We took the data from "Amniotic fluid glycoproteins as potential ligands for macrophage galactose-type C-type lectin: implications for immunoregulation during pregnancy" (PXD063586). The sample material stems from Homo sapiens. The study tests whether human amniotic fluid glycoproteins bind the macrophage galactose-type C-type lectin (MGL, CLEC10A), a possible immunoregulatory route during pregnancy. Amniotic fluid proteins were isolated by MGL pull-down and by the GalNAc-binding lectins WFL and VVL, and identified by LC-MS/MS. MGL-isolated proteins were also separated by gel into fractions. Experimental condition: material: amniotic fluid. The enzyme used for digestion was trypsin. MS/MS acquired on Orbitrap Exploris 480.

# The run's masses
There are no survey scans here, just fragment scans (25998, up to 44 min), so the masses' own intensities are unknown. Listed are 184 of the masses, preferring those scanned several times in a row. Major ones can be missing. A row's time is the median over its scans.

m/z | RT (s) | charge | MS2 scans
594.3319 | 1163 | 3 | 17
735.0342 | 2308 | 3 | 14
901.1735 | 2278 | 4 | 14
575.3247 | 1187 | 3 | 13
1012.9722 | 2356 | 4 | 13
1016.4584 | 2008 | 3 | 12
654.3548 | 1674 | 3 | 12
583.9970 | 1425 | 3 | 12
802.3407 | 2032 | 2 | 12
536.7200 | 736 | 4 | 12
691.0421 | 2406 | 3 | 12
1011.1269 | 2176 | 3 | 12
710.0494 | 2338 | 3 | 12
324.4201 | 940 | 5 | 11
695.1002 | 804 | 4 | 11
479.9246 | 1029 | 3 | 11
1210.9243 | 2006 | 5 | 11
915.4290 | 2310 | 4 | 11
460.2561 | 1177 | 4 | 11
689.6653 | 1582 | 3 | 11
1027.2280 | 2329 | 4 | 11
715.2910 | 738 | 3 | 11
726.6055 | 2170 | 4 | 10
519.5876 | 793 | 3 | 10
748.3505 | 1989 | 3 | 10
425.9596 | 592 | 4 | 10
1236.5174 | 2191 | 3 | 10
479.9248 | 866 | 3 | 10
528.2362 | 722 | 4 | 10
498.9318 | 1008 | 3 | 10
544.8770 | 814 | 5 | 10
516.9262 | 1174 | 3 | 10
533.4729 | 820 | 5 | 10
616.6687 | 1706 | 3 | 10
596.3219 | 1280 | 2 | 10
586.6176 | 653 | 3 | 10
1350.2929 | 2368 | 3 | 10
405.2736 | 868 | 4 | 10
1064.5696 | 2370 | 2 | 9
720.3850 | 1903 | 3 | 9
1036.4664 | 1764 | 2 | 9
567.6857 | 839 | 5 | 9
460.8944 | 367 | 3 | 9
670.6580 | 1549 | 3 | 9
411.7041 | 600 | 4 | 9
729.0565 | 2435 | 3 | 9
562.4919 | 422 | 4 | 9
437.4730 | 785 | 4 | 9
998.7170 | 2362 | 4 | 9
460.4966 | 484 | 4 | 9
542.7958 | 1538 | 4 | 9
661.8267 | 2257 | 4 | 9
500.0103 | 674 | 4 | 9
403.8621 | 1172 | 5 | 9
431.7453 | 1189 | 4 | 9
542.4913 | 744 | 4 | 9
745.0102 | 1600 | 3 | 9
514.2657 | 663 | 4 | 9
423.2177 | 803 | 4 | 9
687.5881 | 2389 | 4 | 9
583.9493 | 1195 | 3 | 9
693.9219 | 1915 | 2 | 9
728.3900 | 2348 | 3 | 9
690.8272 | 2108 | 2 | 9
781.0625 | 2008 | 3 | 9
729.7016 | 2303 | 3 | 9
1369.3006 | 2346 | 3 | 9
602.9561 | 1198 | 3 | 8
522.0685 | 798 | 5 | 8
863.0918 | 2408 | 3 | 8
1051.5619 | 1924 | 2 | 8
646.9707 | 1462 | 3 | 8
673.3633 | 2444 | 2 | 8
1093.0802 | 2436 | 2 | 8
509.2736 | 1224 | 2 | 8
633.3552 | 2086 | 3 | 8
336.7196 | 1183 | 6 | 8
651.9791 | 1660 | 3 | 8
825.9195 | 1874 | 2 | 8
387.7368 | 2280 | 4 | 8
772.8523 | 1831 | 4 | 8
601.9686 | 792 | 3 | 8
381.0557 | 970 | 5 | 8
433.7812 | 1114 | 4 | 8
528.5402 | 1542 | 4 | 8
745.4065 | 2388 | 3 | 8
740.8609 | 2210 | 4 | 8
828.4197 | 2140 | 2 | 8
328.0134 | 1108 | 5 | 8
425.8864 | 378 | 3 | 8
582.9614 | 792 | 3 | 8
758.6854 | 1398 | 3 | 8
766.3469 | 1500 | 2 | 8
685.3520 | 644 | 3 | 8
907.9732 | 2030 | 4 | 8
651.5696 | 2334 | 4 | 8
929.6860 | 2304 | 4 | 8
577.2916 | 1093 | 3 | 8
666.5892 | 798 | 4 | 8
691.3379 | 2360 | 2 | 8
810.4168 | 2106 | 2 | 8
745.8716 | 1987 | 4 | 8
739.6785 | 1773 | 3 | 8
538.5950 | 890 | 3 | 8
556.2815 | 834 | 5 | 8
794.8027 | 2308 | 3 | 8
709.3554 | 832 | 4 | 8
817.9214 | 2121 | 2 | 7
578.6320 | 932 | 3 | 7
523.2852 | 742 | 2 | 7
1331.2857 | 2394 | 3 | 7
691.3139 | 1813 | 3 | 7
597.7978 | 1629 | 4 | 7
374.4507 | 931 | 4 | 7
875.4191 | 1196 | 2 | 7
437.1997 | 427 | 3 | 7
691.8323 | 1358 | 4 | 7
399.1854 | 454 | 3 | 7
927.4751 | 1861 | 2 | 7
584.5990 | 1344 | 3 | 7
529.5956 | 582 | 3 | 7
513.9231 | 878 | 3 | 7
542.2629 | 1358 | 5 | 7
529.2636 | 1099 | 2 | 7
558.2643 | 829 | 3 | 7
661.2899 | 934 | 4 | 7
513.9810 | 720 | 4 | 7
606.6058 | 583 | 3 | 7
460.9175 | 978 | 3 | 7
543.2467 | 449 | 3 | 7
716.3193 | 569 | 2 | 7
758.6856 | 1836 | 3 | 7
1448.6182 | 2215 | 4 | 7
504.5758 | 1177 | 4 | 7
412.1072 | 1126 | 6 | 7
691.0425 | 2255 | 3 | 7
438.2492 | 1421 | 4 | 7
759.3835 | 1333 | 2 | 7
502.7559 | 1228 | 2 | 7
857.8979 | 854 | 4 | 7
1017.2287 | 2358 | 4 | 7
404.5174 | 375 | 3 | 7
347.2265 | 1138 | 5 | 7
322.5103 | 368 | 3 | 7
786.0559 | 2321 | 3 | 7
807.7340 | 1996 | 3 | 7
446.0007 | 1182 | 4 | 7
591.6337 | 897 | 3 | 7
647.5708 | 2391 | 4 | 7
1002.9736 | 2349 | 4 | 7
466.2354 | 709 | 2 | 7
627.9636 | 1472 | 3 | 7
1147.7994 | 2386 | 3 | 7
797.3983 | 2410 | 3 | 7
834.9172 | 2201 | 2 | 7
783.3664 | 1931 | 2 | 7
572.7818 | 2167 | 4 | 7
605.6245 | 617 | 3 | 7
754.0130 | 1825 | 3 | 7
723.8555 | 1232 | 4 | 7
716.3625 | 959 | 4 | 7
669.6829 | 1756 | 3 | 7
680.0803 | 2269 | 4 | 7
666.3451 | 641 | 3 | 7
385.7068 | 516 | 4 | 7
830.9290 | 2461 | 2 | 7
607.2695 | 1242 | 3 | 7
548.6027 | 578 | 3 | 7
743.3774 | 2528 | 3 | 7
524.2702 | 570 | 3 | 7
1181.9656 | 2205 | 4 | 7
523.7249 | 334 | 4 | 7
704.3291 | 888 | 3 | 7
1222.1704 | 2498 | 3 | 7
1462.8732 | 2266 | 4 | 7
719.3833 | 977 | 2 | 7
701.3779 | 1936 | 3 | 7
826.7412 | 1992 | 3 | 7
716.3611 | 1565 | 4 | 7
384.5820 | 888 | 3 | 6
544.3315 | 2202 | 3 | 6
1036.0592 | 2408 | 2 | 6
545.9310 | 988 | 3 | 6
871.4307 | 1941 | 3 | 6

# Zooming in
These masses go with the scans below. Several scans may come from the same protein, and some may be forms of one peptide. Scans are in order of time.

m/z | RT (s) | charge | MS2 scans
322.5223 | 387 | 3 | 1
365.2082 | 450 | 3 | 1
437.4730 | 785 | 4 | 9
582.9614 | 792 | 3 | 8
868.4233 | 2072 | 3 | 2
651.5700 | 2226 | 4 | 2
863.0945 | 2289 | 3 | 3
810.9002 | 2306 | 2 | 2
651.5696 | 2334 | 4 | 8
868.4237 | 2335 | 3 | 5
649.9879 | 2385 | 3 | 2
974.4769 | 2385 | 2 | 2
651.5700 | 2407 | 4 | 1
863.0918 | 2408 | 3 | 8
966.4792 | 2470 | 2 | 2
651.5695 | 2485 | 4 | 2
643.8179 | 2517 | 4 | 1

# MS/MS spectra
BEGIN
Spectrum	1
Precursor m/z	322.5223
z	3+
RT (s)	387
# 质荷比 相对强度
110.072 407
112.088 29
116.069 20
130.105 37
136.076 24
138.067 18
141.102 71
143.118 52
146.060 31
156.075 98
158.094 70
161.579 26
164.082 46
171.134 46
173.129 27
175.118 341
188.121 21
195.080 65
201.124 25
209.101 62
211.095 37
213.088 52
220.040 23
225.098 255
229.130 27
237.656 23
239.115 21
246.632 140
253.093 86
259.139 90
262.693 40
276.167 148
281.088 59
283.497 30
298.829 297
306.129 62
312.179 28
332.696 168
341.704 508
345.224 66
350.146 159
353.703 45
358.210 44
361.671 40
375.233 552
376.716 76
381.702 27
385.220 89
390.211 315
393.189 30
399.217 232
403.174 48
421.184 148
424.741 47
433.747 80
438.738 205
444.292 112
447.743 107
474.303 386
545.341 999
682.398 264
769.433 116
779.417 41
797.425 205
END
Peak assignments:
- y1 +R, 175.118
- y3 +VA, 345.224
- y4 +V, 444.292
- y5 +T, 545.341
- y6 +H, 682.398
- y6++, 341.704
- y7 +S, 769.433
- y7++, 385.220
- y8++ +P, 433.747
- y1-NH3, 158.094
- y2-NH3, 229.130
- y6-H2O++, 332.696
- y8-H2O++, 424.741
- internal TV-CO, 173.129
- internal TV, 201.124
- internal SH, 225.098
- internal HT, 239.115
- H immonium, 110.072
- R-NH3 immonium, 112.088
Rank 1: VPSHTVVAR (99%)
Protein: Serotransferrin (TF, P02787)

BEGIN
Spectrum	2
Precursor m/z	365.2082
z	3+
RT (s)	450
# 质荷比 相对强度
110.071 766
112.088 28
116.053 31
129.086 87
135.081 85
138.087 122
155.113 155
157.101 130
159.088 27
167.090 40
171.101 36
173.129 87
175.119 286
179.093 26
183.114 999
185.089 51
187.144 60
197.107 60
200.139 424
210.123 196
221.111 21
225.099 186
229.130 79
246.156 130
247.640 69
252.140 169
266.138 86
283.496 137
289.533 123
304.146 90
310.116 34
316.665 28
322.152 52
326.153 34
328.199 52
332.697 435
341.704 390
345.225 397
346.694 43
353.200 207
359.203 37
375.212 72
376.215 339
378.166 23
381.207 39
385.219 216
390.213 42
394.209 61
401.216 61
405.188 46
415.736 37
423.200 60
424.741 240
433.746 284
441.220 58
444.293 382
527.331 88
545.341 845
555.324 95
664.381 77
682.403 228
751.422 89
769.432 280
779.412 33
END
Against scan 1, the neutral mass is about 128.06 Da heavier. Recurring here: scan 1's y3, y4, y5, y6, y6++, y7, y7++ and y8++.
Peak assignments:
- y1 +R, 175.119
- y2 +A, 246.156
- y3 +V, 345.225
- y4 +V, 444.293
- y5 +T, 545.341
- y6 +H, 682.403
- y6++, 341.704
- y7 +S, 769.432
- y7++, 385.219
- y8++ +P, 433.746
- y2-NH3, 229.130
- y3-NH3, 328.199
- y5-H2O, 527.331
- y6-H2O++, 332.697
- y7-H2O, 751.422
- y7-H2O++, 376.215
- b2-H2O, 210.123
- b4-H2O, 394.209
- b5-H2O++, 266.138
- b6-H2O++, 316.665
- a2, 200.139
- p-H2O+++, 359.203
- internal SH, 225.099
- internal PSH, 322.152
- internal PSHT, 423.200
- H immonium, 110.071
- R-NH3 immonium, 112.088
Rank 1: QVPSHTVVAR (99%)
Protein: Serotransferrin (TF, P02787)

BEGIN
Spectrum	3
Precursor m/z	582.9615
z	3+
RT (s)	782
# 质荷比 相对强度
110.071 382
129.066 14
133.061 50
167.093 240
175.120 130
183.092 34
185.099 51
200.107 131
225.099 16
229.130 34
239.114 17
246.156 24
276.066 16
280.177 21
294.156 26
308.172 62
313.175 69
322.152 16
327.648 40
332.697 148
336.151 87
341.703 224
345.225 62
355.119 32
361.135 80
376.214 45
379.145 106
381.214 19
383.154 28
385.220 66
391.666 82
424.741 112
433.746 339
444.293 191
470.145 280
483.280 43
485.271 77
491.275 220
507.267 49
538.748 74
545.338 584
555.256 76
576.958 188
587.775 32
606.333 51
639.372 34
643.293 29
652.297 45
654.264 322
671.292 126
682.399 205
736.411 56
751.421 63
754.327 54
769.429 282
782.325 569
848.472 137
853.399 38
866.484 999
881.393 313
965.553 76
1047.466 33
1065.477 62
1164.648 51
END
Against scan 2, the neutral mass is about 653.26 Da heavier. The peaks in common include scan 2's y3, y4, y5, y6, y6++, y7, y7++ and y8++.
Peak assignments:
- y1 +R, 175.120
- y2 +A, 246.156
- y3 +V, 345.225
- y4 +V, 444.293
- y5 +T, 545.338
- y6 +H, 682.399
- y6++, 341.703
- y7 +S, 769.429
- y7++, 385.220
- y8 +P, 866.484
- y8++, 433.746
- y9 +V, 965.553
- y9++, 483.280
- y11 +AQ, 1164.648
- y12++ +L, 639.372
- y13++ +H(cam), 736.411
- y13+++, 491.275
- b2 +DC(cam), 276.066
- b3 +H(cam), 470.145
- b5 +LA, 654.264
- b6 +Q, 782.325
- b6++, 391.666
- b7 +V, 881.393
- b9 +PS, 1065.477
- b11++ +HT, 652.297
- y2-NH3, 229.130
- y6-H2O++, 332.697
- y7-H2O, 751.421
- y7-H2O++, 376.214
- y8-H2O, 848.472
- y8-H2O++, 424.741
- b6-NH3++, 383.154
- b9-H2O, 1047.466
- b11-H2O++, 643.293
- a6, 754.327
- a7, 853.399
- p-H2O+++, 576.958
- internal SH, 225.099
- internal HT, 239.114
- internal H(cam)L-CO, 280.177
- internal H(cam)L, 308.172
- internal PSH, 322.152
- internal C(cam)H(cam), 355.119
- internal H(cam)LAQ, 507.267
- H immonium, 110.071
Rank 1: DC(cam)H(cam)LAQVPSHTVVAR (90%)
Protein: Serotransferrin (TF, P02787)

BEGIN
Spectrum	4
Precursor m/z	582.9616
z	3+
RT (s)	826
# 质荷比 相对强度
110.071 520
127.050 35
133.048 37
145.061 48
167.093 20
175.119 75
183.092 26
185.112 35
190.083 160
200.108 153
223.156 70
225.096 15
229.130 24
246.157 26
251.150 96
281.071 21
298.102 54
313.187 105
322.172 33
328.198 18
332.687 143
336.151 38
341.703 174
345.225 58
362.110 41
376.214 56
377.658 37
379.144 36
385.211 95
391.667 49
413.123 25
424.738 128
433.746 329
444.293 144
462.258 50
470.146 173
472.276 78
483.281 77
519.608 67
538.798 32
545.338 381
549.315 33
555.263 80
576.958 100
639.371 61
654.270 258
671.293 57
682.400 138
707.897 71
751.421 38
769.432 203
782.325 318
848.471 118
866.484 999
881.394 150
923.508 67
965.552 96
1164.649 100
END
The same precursor as scan 3. A modification may sit on another residue here, which would move the fragments between the two sites. Recurring here: scan 3's y6++, y7, y8, y8++, y9, y9++, y11 and y12++.
Peak assignments:
- y1 +R, 175.119
- y2 +A, 246.157
- y3 +V, 345.225
- y4 +V, 444.293
- y5 +T, 545.338
- y6 +H, 682.400
- y6++, 341.703
- y7 +S, 769.432
- y8 +P, 866.484
- y8++, 433.746
- y9 +V, 965.552
- y9++, 483.281
- y11 +AQ, 1164.649
- y12++ +L, 639.371
- y13++ +H, 707.897
- b3 +(cam)-DC(cam)H, 470.146
- b5 +LA, 654.270
- b6 +Q, 782.325
- b6++, 391.667
- b7 +V, 881.394
- y2-NH3, 229.130
- y3-NH3, 328.198
- y7-H2O, 751.421
- y7-H2O++, 376.214
- y8-H2O, 848.471
- y8-H2O++, 424.738
- y10-NH3++, 538.798
- a1, 145.061
- p-H2O+++, 576.958
- internal HL-CO, 223.156
- internal SH, 225.096
- internal HL, 251.150
- internal LAQ, 313.187
- H immonium, 110.071
Rank 1: (cam)-DC(cam)HLAQVPSHTVVAR (75%); or D(cam)C(cam)HLAQVPSHTVVAR (10%); or DC(cam)H(cam)LAQVPSHTVVAR (5%)
Protein: Serotransferrin (TF, P02787)

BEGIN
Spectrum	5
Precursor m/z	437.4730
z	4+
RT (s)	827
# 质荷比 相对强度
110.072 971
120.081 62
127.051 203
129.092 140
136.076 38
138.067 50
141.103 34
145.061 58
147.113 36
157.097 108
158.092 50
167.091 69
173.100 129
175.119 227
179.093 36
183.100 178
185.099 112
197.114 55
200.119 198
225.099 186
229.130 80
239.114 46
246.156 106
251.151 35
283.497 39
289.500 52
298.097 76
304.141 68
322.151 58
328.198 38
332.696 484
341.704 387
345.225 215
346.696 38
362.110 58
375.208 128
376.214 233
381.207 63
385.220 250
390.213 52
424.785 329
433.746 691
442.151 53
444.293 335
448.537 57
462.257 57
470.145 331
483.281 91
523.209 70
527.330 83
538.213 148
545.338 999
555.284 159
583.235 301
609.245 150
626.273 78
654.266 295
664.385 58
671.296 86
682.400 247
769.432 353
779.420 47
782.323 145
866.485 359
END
Peak assignments:
- y1 +R, 175.119
- y2 +A, 246.156
- y3 +V, 345.225
- y4 +V, 444.293
- y5 +T, 545.338
- y6 +H, 682.400
- y6++, 341.704
- y7 +S, 769.432
- y7++, 385.220
- y8 +P, 866.485
- y8++, 433.746
- y8+++, 289.500
- y9++ +V, 483.281
- b3 +(cam)-DC(cam)H, 470.145
- b4 +L, 583.235
- b5 +A, 654.266
- b6 +Q, 782.323
- y1-NH3, 158.092
- y2-NH3, 229.130
- y3-NH3, 328.198
- y5-H2O, 527.330
- y6-H2O, 664.385
- y6-H2O++, 332.696
- y7-H2O++, 376.214
- a1, 145.061
- a3, 442.151
- a5, 626.273
- internal SH, 225.099
- internal HT, 239.114
- internal HL, 251.151
- internal C(cam)H, 298.097
- internal PSH-H2O, 304.141
- internal PSH, 322.151
- H immonium, 110.072
Rank 1: (cam)-DC(cam)HLAQVPSHTVVAR (35%); or DC(cam)H(cam)LAQVPSHTVVAR (35%); or D(cam)C(cam)HLAQVPSHTVVAR (5%)
Protein: Serotransferrin (TF, P02787), if the peptide is right

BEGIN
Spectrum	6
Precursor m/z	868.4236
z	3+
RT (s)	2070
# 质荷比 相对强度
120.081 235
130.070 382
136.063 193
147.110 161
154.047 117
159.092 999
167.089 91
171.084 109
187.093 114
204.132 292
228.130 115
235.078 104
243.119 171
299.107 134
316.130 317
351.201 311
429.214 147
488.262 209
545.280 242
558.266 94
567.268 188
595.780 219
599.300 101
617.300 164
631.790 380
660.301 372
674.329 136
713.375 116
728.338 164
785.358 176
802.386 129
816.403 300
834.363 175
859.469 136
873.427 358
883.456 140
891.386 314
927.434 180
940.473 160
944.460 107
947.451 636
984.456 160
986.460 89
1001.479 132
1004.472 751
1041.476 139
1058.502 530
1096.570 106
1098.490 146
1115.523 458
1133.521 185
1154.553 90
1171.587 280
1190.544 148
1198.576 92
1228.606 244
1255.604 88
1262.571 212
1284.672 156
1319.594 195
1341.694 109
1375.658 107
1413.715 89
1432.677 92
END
Peak assignments: none
Rank 1: not identified

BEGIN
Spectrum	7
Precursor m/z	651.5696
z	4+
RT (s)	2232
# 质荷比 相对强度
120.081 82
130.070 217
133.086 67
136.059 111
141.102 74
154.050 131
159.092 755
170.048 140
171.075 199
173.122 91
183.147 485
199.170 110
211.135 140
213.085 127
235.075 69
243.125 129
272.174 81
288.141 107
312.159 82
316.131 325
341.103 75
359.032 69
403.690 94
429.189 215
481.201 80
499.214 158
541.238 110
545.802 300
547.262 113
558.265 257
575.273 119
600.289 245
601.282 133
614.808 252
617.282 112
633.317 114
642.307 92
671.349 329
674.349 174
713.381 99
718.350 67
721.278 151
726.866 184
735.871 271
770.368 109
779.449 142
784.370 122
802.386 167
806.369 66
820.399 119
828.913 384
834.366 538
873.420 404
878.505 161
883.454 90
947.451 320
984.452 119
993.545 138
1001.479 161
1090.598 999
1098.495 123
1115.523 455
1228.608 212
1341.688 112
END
Peak assignments:
- y6, 802.386
- y7 +A, 873.420
- y8 +Q, 1001.479
- y9 +N, 1115.523
- y9++, 558.265
- y10 +L, 1228.608
- y10++, 614.808
- y11 +L, 1341.688
- y11++, 671.349
- y12++ +E, 735.871
- y13++ +W, 828.913
- b2 +SM(ox), 235.075
- b7, 721.278
- b8 +L, 834.366
- b9 +I, 947.451
- y6-H2O, 784.370
- y8-NH3, 984.452
- y9-NH3, 1098.495
- y12-H2O++, 726.866
- y13-NH3++, 820.399
- b2-CH4SO, 171.075
- b8-CH4SO, 770.368
- b9-CH4SO, 883.454
- a8, 806.369
- internal WE, 316.131
- F immonium, 120.081
- W immonium, 159.092
Rank 1: SM(ox)GGKEDLIWELLNQAQEH(cam)FGK (45%); or SM(ox)GGKEDLIWELLNQAQEHFGK(cam) (15%); or SM(ox)GGKEDLIWELLNQAQE(cam)HFGK (10%)
Protein: Serotransferrin (TF, P02787), if the peptide is right

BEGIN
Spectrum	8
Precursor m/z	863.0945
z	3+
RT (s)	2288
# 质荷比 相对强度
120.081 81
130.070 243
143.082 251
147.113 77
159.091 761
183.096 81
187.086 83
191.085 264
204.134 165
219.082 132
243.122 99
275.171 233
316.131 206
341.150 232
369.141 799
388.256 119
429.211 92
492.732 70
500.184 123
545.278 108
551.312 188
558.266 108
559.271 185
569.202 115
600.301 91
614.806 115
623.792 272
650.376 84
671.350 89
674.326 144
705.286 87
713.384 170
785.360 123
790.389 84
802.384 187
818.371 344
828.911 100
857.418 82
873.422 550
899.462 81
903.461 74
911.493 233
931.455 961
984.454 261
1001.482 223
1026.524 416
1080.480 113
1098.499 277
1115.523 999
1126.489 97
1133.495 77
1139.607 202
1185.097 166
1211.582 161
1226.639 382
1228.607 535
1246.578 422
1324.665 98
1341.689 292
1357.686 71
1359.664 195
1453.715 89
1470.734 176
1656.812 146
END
Peak assignments:
- y1 +K, 147.113
- y2 +G, 204.134
- y4 +H(cam)F, 545.278
- y5 +E, 674.326
- y6 +Q, 802.384
- y7 +A, 873.422
- y8 +Q, 1001.482
- y9 +N, 1115.523
- y9++, 558.266
- y10 +L, 1228.607
- y10++, 614.806
- y11 +L, 1341.689
- y11++, 671.350
- y12 +E, 1470.734
- y13 +W, 1656.812
- y13++, 828.911
- y20++, 1185.097
- b2 +SM, 219.082
- b7, 705.286
- b8 +L, 818.371
- b9 +I, 931.455
- b10++ +W, 559.271
- b11 +E, 1246.578
- b11++, 623.792
- b12 +L, 1359.664
- y6-NH3, 785.360
- y8-NH3, 984.454
- y8-NH3++, 492.732
- y9-NH3, 1098.499
- y10-NH3, 1211.582
- y11-NH3, 1324.665
- y12-NH3, 1453.715
- a2, 191.085
- a9, 903.461
- p-NH3+++, 857.418
- internal WE, 316.131
- internal IWE, 429.211
- F immonium, 120.081
- W immonium, 159.091
Rank 1: SMGGKEDLIWELLNQAQEH(cam)FGK (70%)
Protein: Serotransferrin (TF, P02787), if the peptide is right

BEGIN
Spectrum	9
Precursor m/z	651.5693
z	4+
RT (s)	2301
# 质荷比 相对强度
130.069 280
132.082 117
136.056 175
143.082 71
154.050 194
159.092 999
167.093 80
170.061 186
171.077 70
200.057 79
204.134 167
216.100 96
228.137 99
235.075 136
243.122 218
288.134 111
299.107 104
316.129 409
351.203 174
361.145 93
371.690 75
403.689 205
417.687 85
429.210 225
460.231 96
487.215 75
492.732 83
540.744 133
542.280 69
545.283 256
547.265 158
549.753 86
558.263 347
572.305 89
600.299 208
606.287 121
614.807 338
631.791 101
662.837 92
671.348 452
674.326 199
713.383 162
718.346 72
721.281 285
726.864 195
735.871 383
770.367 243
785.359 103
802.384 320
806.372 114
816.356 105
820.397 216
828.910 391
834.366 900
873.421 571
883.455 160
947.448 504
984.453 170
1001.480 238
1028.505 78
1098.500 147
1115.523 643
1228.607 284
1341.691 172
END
Peak assignments:
- y2 +GK, 204.134
- y3 +F, 351.203
- y4 +H(cam), 545.283
- y5 +E, 674.326
- y6 +Q, 802.384
- y7 +A, 873.421
- y8 +Q, 1001.480
- y9 +N, 1115.523
- y9++, 558.263
- y10 +L, 1228.607
- y10++, 614.807
- y11 +L, 1341.691
- y11++, 671.348
- y12++ +E, 735.871
- y13++ +W, 828.910
- b2 +SM(ox), 235.075
- b7, 721.281
- b7++, 361.145
- b8 +L, 834.366
- b8++, 417.687
- b9 +I, 947.448
- b11++ +WE, 631.791
- y6-NH3, 785.359
- y8-NH3, 984.453
- y8-NH3++, 492.732
- y9-NH3, 1098.500
- y9-NH3++, 549.753
- y11-NH3++, 662.837
- y12-H2O++, 726.864
- y13-NH3++, 820.397
- b2-CH4SO, 171.077
- b8-CH4SO, 770.367
- b8-H2O, 816.356
- b9-CH4SO, 883.455
- a8, 806.372
- internal WE-CO, 288.134
- internal WE, 316.129
- internal IWE, 429.210
- W immonium, 159.092
Rank 1: SM(ox)GGKEDLIWELLNQAQEH(cam)FGK (85%)
Protein: Serotransferrin (TF, P02787)

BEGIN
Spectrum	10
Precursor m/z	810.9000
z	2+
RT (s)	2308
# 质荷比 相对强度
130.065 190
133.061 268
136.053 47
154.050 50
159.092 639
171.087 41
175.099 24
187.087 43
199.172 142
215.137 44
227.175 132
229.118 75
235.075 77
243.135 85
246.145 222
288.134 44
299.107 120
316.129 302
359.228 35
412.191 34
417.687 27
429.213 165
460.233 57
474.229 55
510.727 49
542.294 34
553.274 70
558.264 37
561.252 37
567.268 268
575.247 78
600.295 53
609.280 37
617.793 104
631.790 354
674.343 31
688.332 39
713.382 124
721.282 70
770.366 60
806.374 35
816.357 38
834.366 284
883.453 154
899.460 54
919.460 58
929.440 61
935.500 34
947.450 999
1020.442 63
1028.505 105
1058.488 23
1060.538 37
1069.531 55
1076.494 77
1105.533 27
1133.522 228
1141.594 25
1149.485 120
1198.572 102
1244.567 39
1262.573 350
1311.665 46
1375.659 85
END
Relative to scan 9, the neutral mass is about 982.46 Da lighter. The peaks in common include scan 9's b2, b7, b8, b8++, b9 and b11++. Shifted by that mass: that scan's y9 to 133.061 (y1 here), y10 to 246.145 (y2 here), y11 to 359.228 (y3 here).
Peak assignments:
- y1 +N, 133.061
- y2 +L, 246.145
- y3 +L, 359.228
- b2 +SM(ox), 235.075
- b7, 721.282
- b8 +L, 834.366
- b8++, 417.687
- b9 +I, 947.450
- b9++, 474.229
- b10 +W, 1133.522
- b10++, 567.268
- b11 +E, 1262.573
- b11++, 631.790
- b12 +L, 1375.659
- b12++, 688.332
- y2-NH3, 229.118
- b8-CH4SO, 770.366
- b8-H2O, 816.357
- b9-CH4SO, 883.453
- b9-H2O, 929.440
- b10-CH4SO, 1069.531
- b10-H2O++, 558.264
- b11-CH4SO, 1198.572
- b11-H2O, 1244.567
- b12-CH4SO, 1311.665
- a8, 806.374
- a9, 919.460
- a10, 1105.533
- internal EL-CO, 215.137
- internal LI, 227.175
- internal EL, 243.135
- internal WE-CO, 288.134
- internal WE, 316.129
- internal IWE, 429.213
- internal LIWE, 542.294
- W immonium, 159.092
Rank 1: SM(ox)GGKEDLIWELLN (99%)
Protein: Serotransferrin (TF, P02787)

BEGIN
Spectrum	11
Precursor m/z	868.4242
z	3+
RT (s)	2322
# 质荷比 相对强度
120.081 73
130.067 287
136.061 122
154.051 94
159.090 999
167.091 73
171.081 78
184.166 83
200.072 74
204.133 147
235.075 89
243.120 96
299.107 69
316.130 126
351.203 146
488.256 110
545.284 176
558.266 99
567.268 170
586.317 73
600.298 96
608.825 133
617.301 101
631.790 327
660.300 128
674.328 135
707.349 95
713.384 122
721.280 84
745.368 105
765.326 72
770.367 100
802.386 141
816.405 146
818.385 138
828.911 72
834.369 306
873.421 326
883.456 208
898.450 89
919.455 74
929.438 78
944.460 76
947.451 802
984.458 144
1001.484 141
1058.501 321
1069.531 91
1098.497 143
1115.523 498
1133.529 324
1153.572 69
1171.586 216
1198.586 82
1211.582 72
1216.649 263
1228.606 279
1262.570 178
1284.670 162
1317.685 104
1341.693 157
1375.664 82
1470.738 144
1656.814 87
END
Same neutral mass as scan 9, in a different charge state and at about the same time. Shared peaks include scan 9's y6, y7, y8, y9, y9++, y10, y11 and y13++.
Peak assignments:
- y2 +GK, 204.133
- y3 +F, 351.203
- y4 +H(cam), 545.284
- y5 +E, 674.328
- y6 +Q, 802.386
- y7 +A, 873.421
- y8 +Q, 1001.484
- y9 +N, 1115.523
- y9++, 558.266
- y10 +L, 1228.606
- y11 +L, 1341.693
- y12 +E, 1470.738
- y13 +W, 1656.814
- y13++, 828.911
- b2 +SM(ox), 235.075
- b7, 721.280
- b8 +L, 834.369
- b9 +I, 947.451
- b10 +W, 1133.529
- b10++, 567.268
- b11 +E, 1262.570
- b11++, 631.790
- b12 +L, 1375.664
- y8-NH3, 984.458
- y9-NH3, 1098.497
- y10-NH3, 1211.582
- b8-CH4SO, 770.367
- b9-CH4SO, 883.456
- b9-H2O, 929.438
- b10-CH4SO, 1069.531
- a9, 919.455
- internal WE, 316.130
- F immonium, 120.081
- W immonium, 159.090
Rank 1: SM(ox)GGKEDLIWELLNQAQEH(cam)FGK (70%); or SM(ox)GGKEDLIWELLNQAQE(cam)HFGK (5%)
Protein: Serotransferrin (TF, P02787), if the peptide is right

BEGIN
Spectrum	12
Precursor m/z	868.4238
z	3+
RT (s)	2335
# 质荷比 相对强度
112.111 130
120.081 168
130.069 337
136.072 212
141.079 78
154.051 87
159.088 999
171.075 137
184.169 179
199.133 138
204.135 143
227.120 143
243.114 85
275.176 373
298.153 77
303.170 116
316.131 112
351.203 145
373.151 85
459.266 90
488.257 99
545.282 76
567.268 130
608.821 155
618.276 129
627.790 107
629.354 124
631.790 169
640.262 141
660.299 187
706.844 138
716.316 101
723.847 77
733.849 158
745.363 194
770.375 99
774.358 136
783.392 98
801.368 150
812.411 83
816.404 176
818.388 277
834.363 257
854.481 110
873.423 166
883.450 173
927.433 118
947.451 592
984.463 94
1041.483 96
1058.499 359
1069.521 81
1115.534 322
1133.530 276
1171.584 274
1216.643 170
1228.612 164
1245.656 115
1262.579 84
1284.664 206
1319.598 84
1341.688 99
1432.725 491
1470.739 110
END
The same neutral mass as scan 9, in a different charge state. A modification may sit on another residue here, which would move the fragments between the two sites. Shared peaks include scan 9's b8, b9, y2 and y3.
Peak assignments:
- y2 +GK, 204.135
- y3 +F, 351.203
- y4 +H, 488.257
- y6 +QE, 745.363
- y7 +A, 816.404
- y9 +NQ, 1058.499
- y10 +L, 1171.584
- y11 +L, 1284.664
- y12 +E(cam), 1470.739
- b8, 834.363
- b9 +I, 947.451
- b10 +W, 1133.530
- b10++, 567.268
- b11 +E(cam), 1319.598
- b11++, 660.299
- y8-NH3, 927.433
- y9-NH3, 1041.483
- b2-CH4SO, 171.075
- b9-CH4SO, 883.450
- b10-H2O, 1115.534
- F immonium, 120.081
Rank 1: SM(ox)GGKEDLIWE(cam)LLNQAQEHFGK (70%)
Protein: Serotransferrin (TF, P02787), if the peptide is right

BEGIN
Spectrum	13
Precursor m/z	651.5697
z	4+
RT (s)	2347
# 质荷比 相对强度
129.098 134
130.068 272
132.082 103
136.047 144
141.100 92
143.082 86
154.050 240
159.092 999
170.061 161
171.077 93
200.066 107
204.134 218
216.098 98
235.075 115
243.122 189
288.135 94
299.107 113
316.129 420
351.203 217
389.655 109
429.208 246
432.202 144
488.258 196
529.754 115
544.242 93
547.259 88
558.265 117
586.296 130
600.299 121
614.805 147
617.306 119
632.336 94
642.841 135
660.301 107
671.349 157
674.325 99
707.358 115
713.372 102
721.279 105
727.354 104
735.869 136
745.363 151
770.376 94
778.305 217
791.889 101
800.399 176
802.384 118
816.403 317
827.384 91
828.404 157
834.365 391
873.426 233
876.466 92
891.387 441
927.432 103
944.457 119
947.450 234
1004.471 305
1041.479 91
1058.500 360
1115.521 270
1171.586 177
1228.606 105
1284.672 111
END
Peak assignments:
- y2 +GK, 204.134
- y3 +F, 351.203
- y4 +H, 488.258
- y5 +E, 617.306
- y6 +Q, 745.363
- y7 +A, 816.403
- y8 +Q, 944.457
- y9 +N, 1058.500
- y9++, 529.754
- y10 +L, 1171.586
- y10++, 586.296
- y11 +L, 1284.672
- y11++, 642.841
- y12++ +E, 707.358
- y13++ +W, 800.399
- b2 +SM(ox), 235.075
- b7, 778.305
- b7++, 389.655
- b8 +L, 891.387
- b9 +I, 1004.471
- b11++ +WE, 660.301
- y6-H2O, 727.354
- y8-NH3, 927.432
- y9-NH3, 1041.479
- y13-NH3++, 791.889
- b2-CH4SO, 171.077
- b8-CH4SO, 827.384
- internal WE-CO, 288.135
- internal WE, 316.129
- internal GGK(cam)E, 429.208
- W immonium, 159.092
Rank 1: SM(ox)GGK(cam)EDLIWELLNQAQEHFGK (45%); or SM(ox)GGKE(cam)DLIWELLNQAQEHFGK (15%); or SM(ox)GGKED(cam)LIWELLNQAQEHFGK (10%)
Protein: Serotransferrin (TF, P02787), if the peptide is right

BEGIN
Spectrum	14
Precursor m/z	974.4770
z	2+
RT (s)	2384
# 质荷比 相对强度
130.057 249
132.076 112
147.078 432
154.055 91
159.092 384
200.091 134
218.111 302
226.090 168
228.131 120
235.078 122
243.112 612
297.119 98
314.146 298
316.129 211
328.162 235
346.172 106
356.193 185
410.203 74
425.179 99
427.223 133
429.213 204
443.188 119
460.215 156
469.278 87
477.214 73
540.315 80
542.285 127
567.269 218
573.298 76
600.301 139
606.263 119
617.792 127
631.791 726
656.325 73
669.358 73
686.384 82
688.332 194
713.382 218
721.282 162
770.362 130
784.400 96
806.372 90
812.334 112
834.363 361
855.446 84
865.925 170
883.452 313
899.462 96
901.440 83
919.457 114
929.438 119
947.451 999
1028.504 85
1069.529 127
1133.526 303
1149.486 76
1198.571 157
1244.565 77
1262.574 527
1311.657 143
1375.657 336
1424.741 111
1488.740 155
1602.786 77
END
Against scan 10, the neutral mass is about 327.15 Da heavier. The peaks in common include that scan's b8, b9, b10, b10++, b11, b11++, b12 and b12++. Shifted by that mass: that scan's y1 to 460.215 (y4 here), y2 to 573.298 (y5 here), y3 to 686.384 (y6 here).
Peak assignments:
- y1 +Q, 147.078
- y2 +A, 218.111
- y3 +Q, 346.172
- y4 +N, 460.215
- y5 +L, 573.298
- y6 +L, 686.384
- b2 +SM(ox), 235.078
- b5 +GGK, 477.214
- b7 +ED, 721.282
- b8 +L, 834.363
- b9 +I, 947.451
- b10 +W, 1133.526
- b10++, 567.269
- b11 +E, 1262.574
- b11++, 631.791
- b12 +L, 1375.657
- b12++, 688.332
- b13 +L, 1488.740
- b14 +N, 1602.786
- b15++ +Q, 865.925
- b16++ +A, 901.440
- y3-H2O, 328.162
- y4-NH3, 443.188
- y6-NH3, 669.358
- b9-CH4SO, 883.452
- b9-H2O, 929.438
- b10-CH4SO, 1069.529
- b11-CH4SO, 1198.571
- b11-H2O, 1244.565
- b12-CH4SO, 1311.657
- b13-CH4SO, 1424.741
- a8, 806.372
- a9, 919.457
- internal NQA, 314.146
- internal WE, 316.129
- internal LNQ, 356.193
- internal IWE, 429.213
- internal LLNQ, 469.278
- W immonium, 159.092
Rank 1: SM(ox)GGKEDLIWELLNQAQ (99%)
Protein: Serotransferrin (TF, P02787)

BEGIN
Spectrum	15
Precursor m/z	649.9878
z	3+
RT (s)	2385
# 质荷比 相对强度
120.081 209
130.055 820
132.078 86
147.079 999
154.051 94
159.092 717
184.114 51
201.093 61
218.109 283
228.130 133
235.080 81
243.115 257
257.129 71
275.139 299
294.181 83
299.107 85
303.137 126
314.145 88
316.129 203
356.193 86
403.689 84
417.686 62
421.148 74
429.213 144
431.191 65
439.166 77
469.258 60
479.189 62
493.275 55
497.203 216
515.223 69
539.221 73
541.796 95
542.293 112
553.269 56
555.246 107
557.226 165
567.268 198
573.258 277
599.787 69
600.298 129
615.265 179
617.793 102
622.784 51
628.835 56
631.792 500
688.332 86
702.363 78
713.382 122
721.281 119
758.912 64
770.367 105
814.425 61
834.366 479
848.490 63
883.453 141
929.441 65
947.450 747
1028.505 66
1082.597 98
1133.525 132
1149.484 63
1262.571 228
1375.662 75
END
The same neutral mass as scan 14, at another charge and at about the same time. Shared peaks include that scan's b8, b9, b10, b10++, b11, b11++, b12 and b12++.
Peak assignments:
- b7, 721.281
- b8 +L, 834.366
- b8++, 417.686
- b9 +I, 947.450
- b10 +W, 1133.525
- b10++, 567.268
- b11 +E, 1262.571
- b11++, 631.792
- b12 +L, 1375.662
- b12++, 688.332
- b8-CH4SO, 770.367
- b9-CH4SO, 883.453
- b9-H2O, 929.441
- b11-H2O++, 622.784
- internal NQA, 314.145
- internal LNQ, 356.193
- internal IWE, 429.213
- internal LIWE, 542.293
- W immonium, 159.092
Rank 1: SM(ox)GGKEDLIWELLNQAQ (85%)
Protein: Serotransferrin (TF, P02787)

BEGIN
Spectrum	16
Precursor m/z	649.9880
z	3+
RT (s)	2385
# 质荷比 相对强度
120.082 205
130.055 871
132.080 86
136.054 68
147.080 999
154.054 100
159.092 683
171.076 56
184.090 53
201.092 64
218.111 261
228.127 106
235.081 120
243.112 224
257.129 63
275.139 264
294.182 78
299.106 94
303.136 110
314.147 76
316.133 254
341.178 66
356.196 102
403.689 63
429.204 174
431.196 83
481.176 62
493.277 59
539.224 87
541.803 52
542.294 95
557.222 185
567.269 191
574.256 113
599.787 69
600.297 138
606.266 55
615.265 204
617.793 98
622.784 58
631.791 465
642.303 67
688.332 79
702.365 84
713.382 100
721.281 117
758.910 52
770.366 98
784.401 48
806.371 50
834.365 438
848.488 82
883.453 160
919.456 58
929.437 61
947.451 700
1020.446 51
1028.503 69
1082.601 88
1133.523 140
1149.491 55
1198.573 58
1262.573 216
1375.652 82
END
Same precursor as scan 15 and at about the same time. Shared peaks include scan 15's b8, b9, b10, b10++, b11, b11++, b12 and b12++.
Peak assignments:
- y2 +AQ, 218.111
- b7, 721.281
- b8 +L, 834.365
- b9 +I, 947.451
- b10 +W, 1133.523
- b10++, 567.269
- b11 +E, 1262.573
- b11++, 631.791
- b12 +L, 1375.652
- b12++, 688.332
- b2-CH4SO, 171.076
- b8-CH4SO, 770.366
- b9-CH4SO, 883.453
- b9-H2O, 929.437
- b11-CH4SO, 1198.573
- b11-H2O++, 622.784
- a8, 806.371
- a9, 919.456
- internal NQA, 314.147
- internal LNQ, 356.196
- internal LIWE, 542.294
- W immonium, 159.092
Rank 1: SM(ox)GGKEDLIWELLNQAQ (99%)
Protein: Serotransferrin (TF, P02787)

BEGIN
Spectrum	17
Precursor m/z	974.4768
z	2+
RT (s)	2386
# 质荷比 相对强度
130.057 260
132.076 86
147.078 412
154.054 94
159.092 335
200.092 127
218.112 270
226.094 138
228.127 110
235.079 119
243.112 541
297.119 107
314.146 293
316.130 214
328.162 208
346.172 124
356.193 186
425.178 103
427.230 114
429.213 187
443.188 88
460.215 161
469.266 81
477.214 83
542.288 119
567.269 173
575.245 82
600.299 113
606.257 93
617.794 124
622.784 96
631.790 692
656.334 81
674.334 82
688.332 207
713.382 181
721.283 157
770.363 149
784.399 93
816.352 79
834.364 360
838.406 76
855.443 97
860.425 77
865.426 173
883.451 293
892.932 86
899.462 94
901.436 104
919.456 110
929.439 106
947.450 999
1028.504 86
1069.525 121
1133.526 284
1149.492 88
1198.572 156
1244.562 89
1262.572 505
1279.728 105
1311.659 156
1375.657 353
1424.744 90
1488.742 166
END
The same precursor as scan 14 and at about the same time. Shared peaks include scan 14's b12, b12++, b13, b16++, y1, y2, y3 and y4.
Peak assignments:
- y1 +Q, 147.078
- y2 +A, 218.112
- y3 +Q, 346.172
- y4 +N, 460.215
- b5, 477.214
- b6 +E, 606.257
- b7 +D, 721.283
- b8 +L, 834.364
- b9 +I, 947.450
- b10 +W, 1133.526
- b10++, 567.269
- b11 +E, 1262.572
- b11++, 631.790
- b12 +L, 1375.657
- b12++, 688.332
- b13 +L, 1488.742
- b16++ +NQA, 901.436
- y3-H2O, 328.162
- y4-NH3, 443.188
- b8-CH4SO, 770.363
- b8-H2O, 816.352
- b9-CH4SO, 883.451
- b9-H2O, 929.439
- b10-CH4SO, 1069.525
- b11-CH4SO, 1198.572
- b11-H2O, 1244.562
- b11-H2O++, 622.784
- b12-CH4SO, 1311.659
- b13-CH4SO, 1424.744
- b16-NH3++, 892.932
- a9, 919.456
- internal NQA, 314.146
- internal WE, 316.130
- internal LNQ, 356.193
- internal LNQA, 427.230
- internal IWE, 429.213
- W immonium, 159.092
Rank 1: SM(ox)GGKEDLIWELLNQAQ (99%)
Protein: Serotransferrin (TF, P02787)

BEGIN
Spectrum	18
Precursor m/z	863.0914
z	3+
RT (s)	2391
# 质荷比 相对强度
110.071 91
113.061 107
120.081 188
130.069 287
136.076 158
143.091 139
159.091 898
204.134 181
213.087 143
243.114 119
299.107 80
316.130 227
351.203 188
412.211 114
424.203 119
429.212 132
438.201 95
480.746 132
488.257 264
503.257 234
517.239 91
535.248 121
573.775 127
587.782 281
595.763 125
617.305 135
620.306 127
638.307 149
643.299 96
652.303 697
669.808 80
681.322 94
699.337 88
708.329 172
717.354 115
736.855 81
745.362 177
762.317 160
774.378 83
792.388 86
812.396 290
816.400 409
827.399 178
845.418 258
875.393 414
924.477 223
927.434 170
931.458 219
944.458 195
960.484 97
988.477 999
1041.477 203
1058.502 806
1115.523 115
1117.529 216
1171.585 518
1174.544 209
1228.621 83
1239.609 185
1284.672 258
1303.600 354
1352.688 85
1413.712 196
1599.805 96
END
Peak assignments:
- y2 +GK, 204.134
- y3 +F, 351.203
- y4 +H, 488.257
- y5 +E, 617.305
- y6 +Q, 745.362
- y7 +A, 816.400
- y8 +Q, 944.458
- y9 +N, 1058.502
- y10 +L, 1171.585
- y11 +L, 1284.672
- y12 +E, 1413.712
- y13 +W, 1599.805
- b8, 875.393
- b8++, 438.201
- b9 +I, 988.477
- b10++ +W, 587.782
- b11 +E, 1303.600
- b11++, 652.303
- y8-NH3, 927.434
- y9-NH3, 1041.477
- b11-H2O++, 643.299
- a9, 960.484
- internal WE, 316.130
- internal IWE, 429.212
- H immonium, 110.071
- F immonium, 120.081
- W immonium, 159.091
Rank 1: SMGGK(cam)EDLIWELLNQAQEHFGK (35%); or (cam)-SMGGKEDLIWELLNQAQEHFGK (15%); or SMGGKE(cam)DLIWELLNQAQEHFGK (10%); or SMGGKED(cam)LIWELLNQAQEHFGK (5%)
Protein: Serotransferrin (TF, P02787), if the peptide is right

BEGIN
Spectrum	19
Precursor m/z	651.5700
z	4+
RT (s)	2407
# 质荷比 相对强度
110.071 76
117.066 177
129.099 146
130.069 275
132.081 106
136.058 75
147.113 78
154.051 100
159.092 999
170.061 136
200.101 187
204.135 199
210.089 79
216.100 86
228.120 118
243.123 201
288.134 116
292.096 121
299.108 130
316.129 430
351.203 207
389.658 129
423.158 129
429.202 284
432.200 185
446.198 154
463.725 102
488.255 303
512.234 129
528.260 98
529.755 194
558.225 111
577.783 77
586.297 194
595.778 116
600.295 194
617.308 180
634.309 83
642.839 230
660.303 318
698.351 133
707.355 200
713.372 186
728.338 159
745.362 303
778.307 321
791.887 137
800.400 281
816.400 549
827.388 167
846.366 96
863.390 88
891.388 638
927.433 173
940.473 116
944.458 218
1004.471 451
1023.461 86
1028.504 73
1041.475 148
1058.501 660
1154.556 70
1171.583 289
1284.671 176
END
Peak assignments:
- y1 +K, 147.113
- y2 +G, 204.135
- y3 +F, 351.203
- y5 +EH, 617.308
- y6 +Q, 745.362
- y7 +A, 816.400
- y8 +Q, 944.458
- y9 +N, 1058.501
- y9++, 529.755
- y10 +L, 1171.583
- y10++, 586.297
- y11 +L, 1284.671
- y11++, 642.839
- y12++ +E, 707.355
- y13++ +W, 800.400
- b2 +(cam)-SM(ox), 292.096
- b7, 778.307
- b7++, 389.658
- b8 +L, 891.388
- b8++, 446.198
- b9 +I, 1004.471
- b10++ +W, 595.778
- b11++ +E, 660.303
- y6-NH3, 728.338
- y8-NH3, 927.433
- y8-H2O++, 463.725
- y9-NH3, 1041.475
- y10-NH3, 1154.556
- y10-NH3++, 577.783
- y12-H2O++, 698.351
- y13-NH3++, 791.887
- b8-CH4SO, 827.388
- b9-CH4SO, 940.473
- a1, 117.066
- a8, 863.390
- internal QA, 200.101
- internal WE-CO, 288.134
- internal WE, 316.129
- H immonium, 110.071
- W immonium, 159.092
Rank 1: (cam)-SM(ox)GGKEDLIWELLNQAQEHFGK (45%); or SM(ox)GGK(cam)EDLIWELLNQAQEHFGK (15%)
Protein: Serotransferrin (TF, P02787), if the peptide is right

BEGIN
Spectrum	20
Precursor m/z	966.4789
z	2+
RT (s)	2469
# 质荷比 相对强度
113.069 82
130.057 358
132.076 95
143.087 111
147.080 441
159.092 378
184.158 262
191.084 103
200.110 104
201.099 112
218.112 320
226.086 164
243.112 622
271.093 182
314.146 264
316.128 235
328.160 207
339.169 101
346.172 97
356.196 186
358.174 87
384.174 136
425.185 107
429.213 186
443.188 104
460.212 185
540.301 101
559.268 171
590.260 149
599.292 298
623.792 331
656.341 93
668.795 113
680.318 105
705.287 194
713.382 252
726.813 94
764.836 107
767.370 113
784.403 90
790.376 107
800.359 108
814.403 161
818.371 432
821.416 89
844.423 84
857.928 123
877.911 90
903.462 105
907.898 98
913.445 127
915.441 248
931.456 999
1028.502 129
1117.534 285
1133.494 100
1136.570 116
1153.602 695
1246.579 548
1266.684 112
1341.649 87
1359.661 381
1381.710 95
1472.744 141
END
Compared with scan 17, this peptide measures about 16.00 Da lighter. Recurring here: that scan's y2, y3 and y4. Shifted by that mass: that scan's b6 to 590.260, b7 to 705.287, b8 to 818.371, b9 to 931.456, b10 to 1117.534.
Peak assignments:
- y2 +AQ, 218.112
- y3 +Q, 346.172
- y4 +N, 460.212
- b6, 590.260
- b7 +D, 705.287
- b8 +L, 818.371
- b9 +I, 931.456
- b10 +W, 1117.534
- b10++, 559.268
- b11 +E, 1246.579
- b11++, 623.792
- b12 +L, 1359.661
- b13 +L, 1472.744
- b15++ +NQ, 857.928
- y3-H2O, 328.160
- y4-NH3, 443.188
- b8-H2O, 800.359
- b9-H2O, 913.445
- b12-H2O, 1341.649
- a2, 191.084
- a8, 790.376
- a9, 903.462
- internal NQA, 314.146
- internal WE, 316.128
- internal LNQ, 356.196
- internal IWE, 429.213
- W immonium, 159.092
Rank 1: SMGGKEDLIWELLNQAQ (99%)
Protein: Serotransferrin (TF, P02787)

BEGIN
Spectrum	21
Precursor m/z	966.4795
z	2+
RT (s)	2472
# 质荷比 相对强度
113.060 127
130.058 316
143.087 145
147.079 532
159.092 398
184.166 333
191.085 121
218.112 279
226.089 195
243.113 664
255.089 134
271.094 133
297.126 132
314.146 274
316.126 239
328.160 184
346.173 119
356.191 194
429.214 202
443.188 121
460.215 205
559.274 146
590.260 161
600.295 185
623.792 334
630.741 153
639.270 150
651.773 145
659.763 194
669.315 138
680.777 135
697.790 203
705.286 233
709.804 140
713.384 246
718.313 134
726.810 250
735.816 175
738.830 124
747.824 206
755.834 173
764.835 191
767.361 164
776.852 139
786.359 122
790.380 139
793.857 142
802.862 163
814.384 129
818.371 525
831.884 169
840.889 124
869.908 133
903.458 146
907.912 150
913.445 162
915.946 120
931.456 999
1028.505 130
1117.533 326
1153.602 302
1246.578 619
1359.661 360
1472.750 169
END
Same precursor as scan 20 and at about the same time. Recurring here: scan 20's b10++, b11, b11++, b12, b13, y2, y3 and y4.
Peak assignments:
- y1 +Q, 147.079
- y2 +A, 218.112
- y3 +Q, 346.173
- y4 +N, 460.215
- b6, 590.260
- b7 +D, 705.286
- b8 +L, 818.371
- b9 +I, 931.456
- b10 +W, 1117.533
- b10++, 559.274
- b11 +E, 1246.578
- b11++, 623.792
- b12 +L, 1359.661
- b13 +L, 1472.750
- y3-H2O, 328.160
- y4-NH3, 443.188
- b9-H2O, 913.445
- a2, 191.085
- a8, 790.380
- a9, 903.458
- internal NQA, 314.146
- internal WE, 316.126
- internal LNQ, 356.191
- internal IWE, 429.214
- W immonium, 159.092
Rank 1: SMGGKEDLIWELLNQAQ (99%)
Protein: Serotransferrin (TF, P02787)

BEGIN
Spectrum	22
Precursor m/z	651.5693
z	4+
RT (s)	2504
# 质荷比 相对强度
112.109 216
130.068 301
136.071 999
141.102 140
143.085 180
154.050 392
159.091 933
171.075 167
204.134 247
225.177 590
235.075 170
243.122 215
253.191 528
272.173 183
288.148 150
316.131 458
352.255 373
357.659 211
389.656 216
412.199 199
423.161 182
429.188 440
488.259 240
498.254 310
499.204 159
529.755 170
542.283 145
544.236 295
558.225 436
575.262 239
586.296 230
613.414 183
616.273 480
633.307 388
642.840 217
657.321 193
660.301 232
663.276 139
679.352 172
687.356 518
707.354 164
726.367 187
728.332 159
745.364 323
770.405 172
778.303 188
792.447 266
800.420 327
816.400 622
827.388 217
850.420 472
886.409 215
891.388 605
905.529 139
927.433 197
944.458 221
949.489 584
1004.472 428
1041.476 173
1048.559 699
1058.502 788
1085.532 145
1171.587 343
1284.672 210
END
Peak assignments:
- y2 +GK, 204.134
- y4 +HF, 488.259
- y6 +QE, 745.364
- y7 +A, 816.400
- y8 +Q, 944.458
- y9 +N, 1058.502
- y9++, 529.755
- y10 +L, 1171.587
- y10++, 586.296
- y11 +L, 1284.672
- y11++, 642.840
- y12++ +E, 707.354
- b2 +SM(ox), 235.075
- b6, 663.276
- b7 +D, 778.303
- b7++, 389.656
- b8 +L, 891.388
- b9 +I, 1004.472
- b11++ +WE, 660.301
- y6-NH3, 728.332
- y8-NH3, 927.433
- y9-NH3, 1041.476
- b2-CH4SO, 171.075
- b8-CH4SO, 827.388
- W immonium, 159.091
Rank 1: SM(ox)GGK(cam)EDLIWELLNQAQEHFGK (50%); or SM(ox)GGKE(cam)DLIWELLNQAQEHFGK (15%)
Protein: Serotransferrin (TF, P02787), if the peptide is right

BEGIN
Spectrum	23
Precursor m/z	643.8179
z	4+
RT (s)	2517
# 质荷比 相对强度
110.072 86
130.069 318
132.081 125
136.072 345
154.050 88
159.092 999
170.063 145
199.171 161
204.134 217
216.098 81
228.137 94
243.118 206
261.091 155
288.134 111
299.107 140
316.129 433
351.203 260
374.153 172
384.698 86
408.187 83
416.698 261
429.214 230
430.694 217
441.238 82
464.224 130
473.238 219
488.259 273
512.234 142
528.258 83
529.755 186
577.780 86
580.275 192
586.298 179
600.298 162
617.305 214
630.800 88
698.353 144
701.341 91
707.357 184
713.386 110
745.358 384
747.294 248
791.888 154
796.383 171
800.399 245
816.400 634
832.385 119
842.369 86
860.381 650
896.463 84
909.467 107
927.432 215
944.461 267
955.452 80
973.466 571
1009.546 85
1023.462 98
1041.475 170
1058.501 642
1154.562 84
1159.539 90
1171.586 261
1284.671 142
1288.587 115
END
Peak assignments:
- y2 +GK, 204.134
- y3 +F, 351.203
- y4 +H, 488.259
- y5 +E, 617.305
- y6 +Q, 745.358
- y7 +A, 816.400
- y8 +Q, 944.461
- y9 +N, 1058.501
- y9++, 529.755
- y10 +L, 1171.586
- y10++, 586.298
- y11 +L, 1284.671
- y12++ +E, 707.357
- y13++ +W, 800.399
- b2 +(ac)-SM, 261.091
- b7, 747.294
- b7++, 374.153
- b8 +L, 860.381
- b8++, 430.694
- b9 +I, 973.466
- b10 +W, 1159.539
- b10++, 580.275
- b11 +E, 1288.587
- b12++ +L, 701.341
- y8-NH3, 927.432
- y8-NH3++, 464.224
- y9-NH3, 1041.475
- y10-NH3, 1154.562
- y10-NH3++, 577.780
- y12-H2O++, 698.353
- y13-NH3++, 791.888
- b8-H2O, 842.369
- b9-H2O, 955.452
- a8, 832.385
- internal WE-CO, 288.134
- internal WE, 316.129
- internal IWE, 429.214
- H immonium, 110.072
- W immonium, 159.092
Rank 1: (ac)-SMGGKEDLIWELLNQAQEHFGK (55%)
Protein: Serotransferrin (TF, P02787), if the peptide is right

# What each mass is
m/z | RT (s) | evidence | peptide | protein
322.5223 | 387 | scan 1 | VPSHTVVAR | TF
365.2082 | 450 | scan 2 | QVPSHTVVAR | TF
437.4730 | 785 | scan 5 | (cam)-DC(cam)HLAQVPSHTVVAR (only a guess) | TF, if the peptide is right
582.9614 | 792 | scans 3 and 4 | DC(cam)H(cam)LAQVPSHTVVAR | TF
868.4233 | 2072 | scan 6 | not assigned | -
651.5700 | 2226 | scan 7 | SM(ox)GGKEDLIWELLNQAQEH(cam)FGK (only a guess) | TF, if the peptide is right
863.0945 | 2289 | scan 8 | SMGGKEDLIWELLNQAQEH(cam)FGK (uncertain) | TF, if the peptide is right
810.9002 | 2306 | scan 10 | SM(ox)GGKEDLIWELLN | TF
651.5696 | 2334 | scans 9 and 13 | SM(ox)GGKEDLIWELLNQAQEH(cam)FGK | TF
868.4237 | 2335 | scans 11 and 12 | SM(ox)GGKEDLIWE(cam)LLNQAQEHFGK (uncertain) | TF, if the peptide is right
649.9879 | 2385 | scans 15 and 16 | SM(ox)GGKEDLIWELLNQAQ | TF
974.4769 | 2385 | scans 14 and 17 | SM(ox)GGKEDLIWELLNQAQ | TF
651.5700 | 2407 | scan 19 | (cam)-SM(ox)GGKEDLIWELLNQAQEHFGK (only a guess) | TF, if the peptide is right
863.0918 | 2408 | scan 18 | SMGGK(cam)EDLIWELLNQAQEHFGK (only a guess) | TF, if the peptide is right
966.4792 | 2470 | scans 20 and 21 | SMGGKEDLIWELLNQAQ | TF
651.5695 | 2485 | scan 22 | SM(ox)GGK(cam)EDLIWELLNQAQEHFGK (uncertain) | TF, if the peptide is right
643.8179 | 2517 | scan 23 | (ac)-SMGGKEDLIWELLNQAQEHFGK (uncertain) | TF, if the peptide is right

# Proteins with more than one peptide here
- Scans 1, 2, 3, 4, 9, 10, 14, 15, 16, 17, 20 and 21: 6 peptides of Serotransferrin (TF, P02787). These scans cover residues 259-295 of its 698 residues. Scans 5, 7, 8, 11, 12, 13, 18, 19, 22 and 23 may belong here too.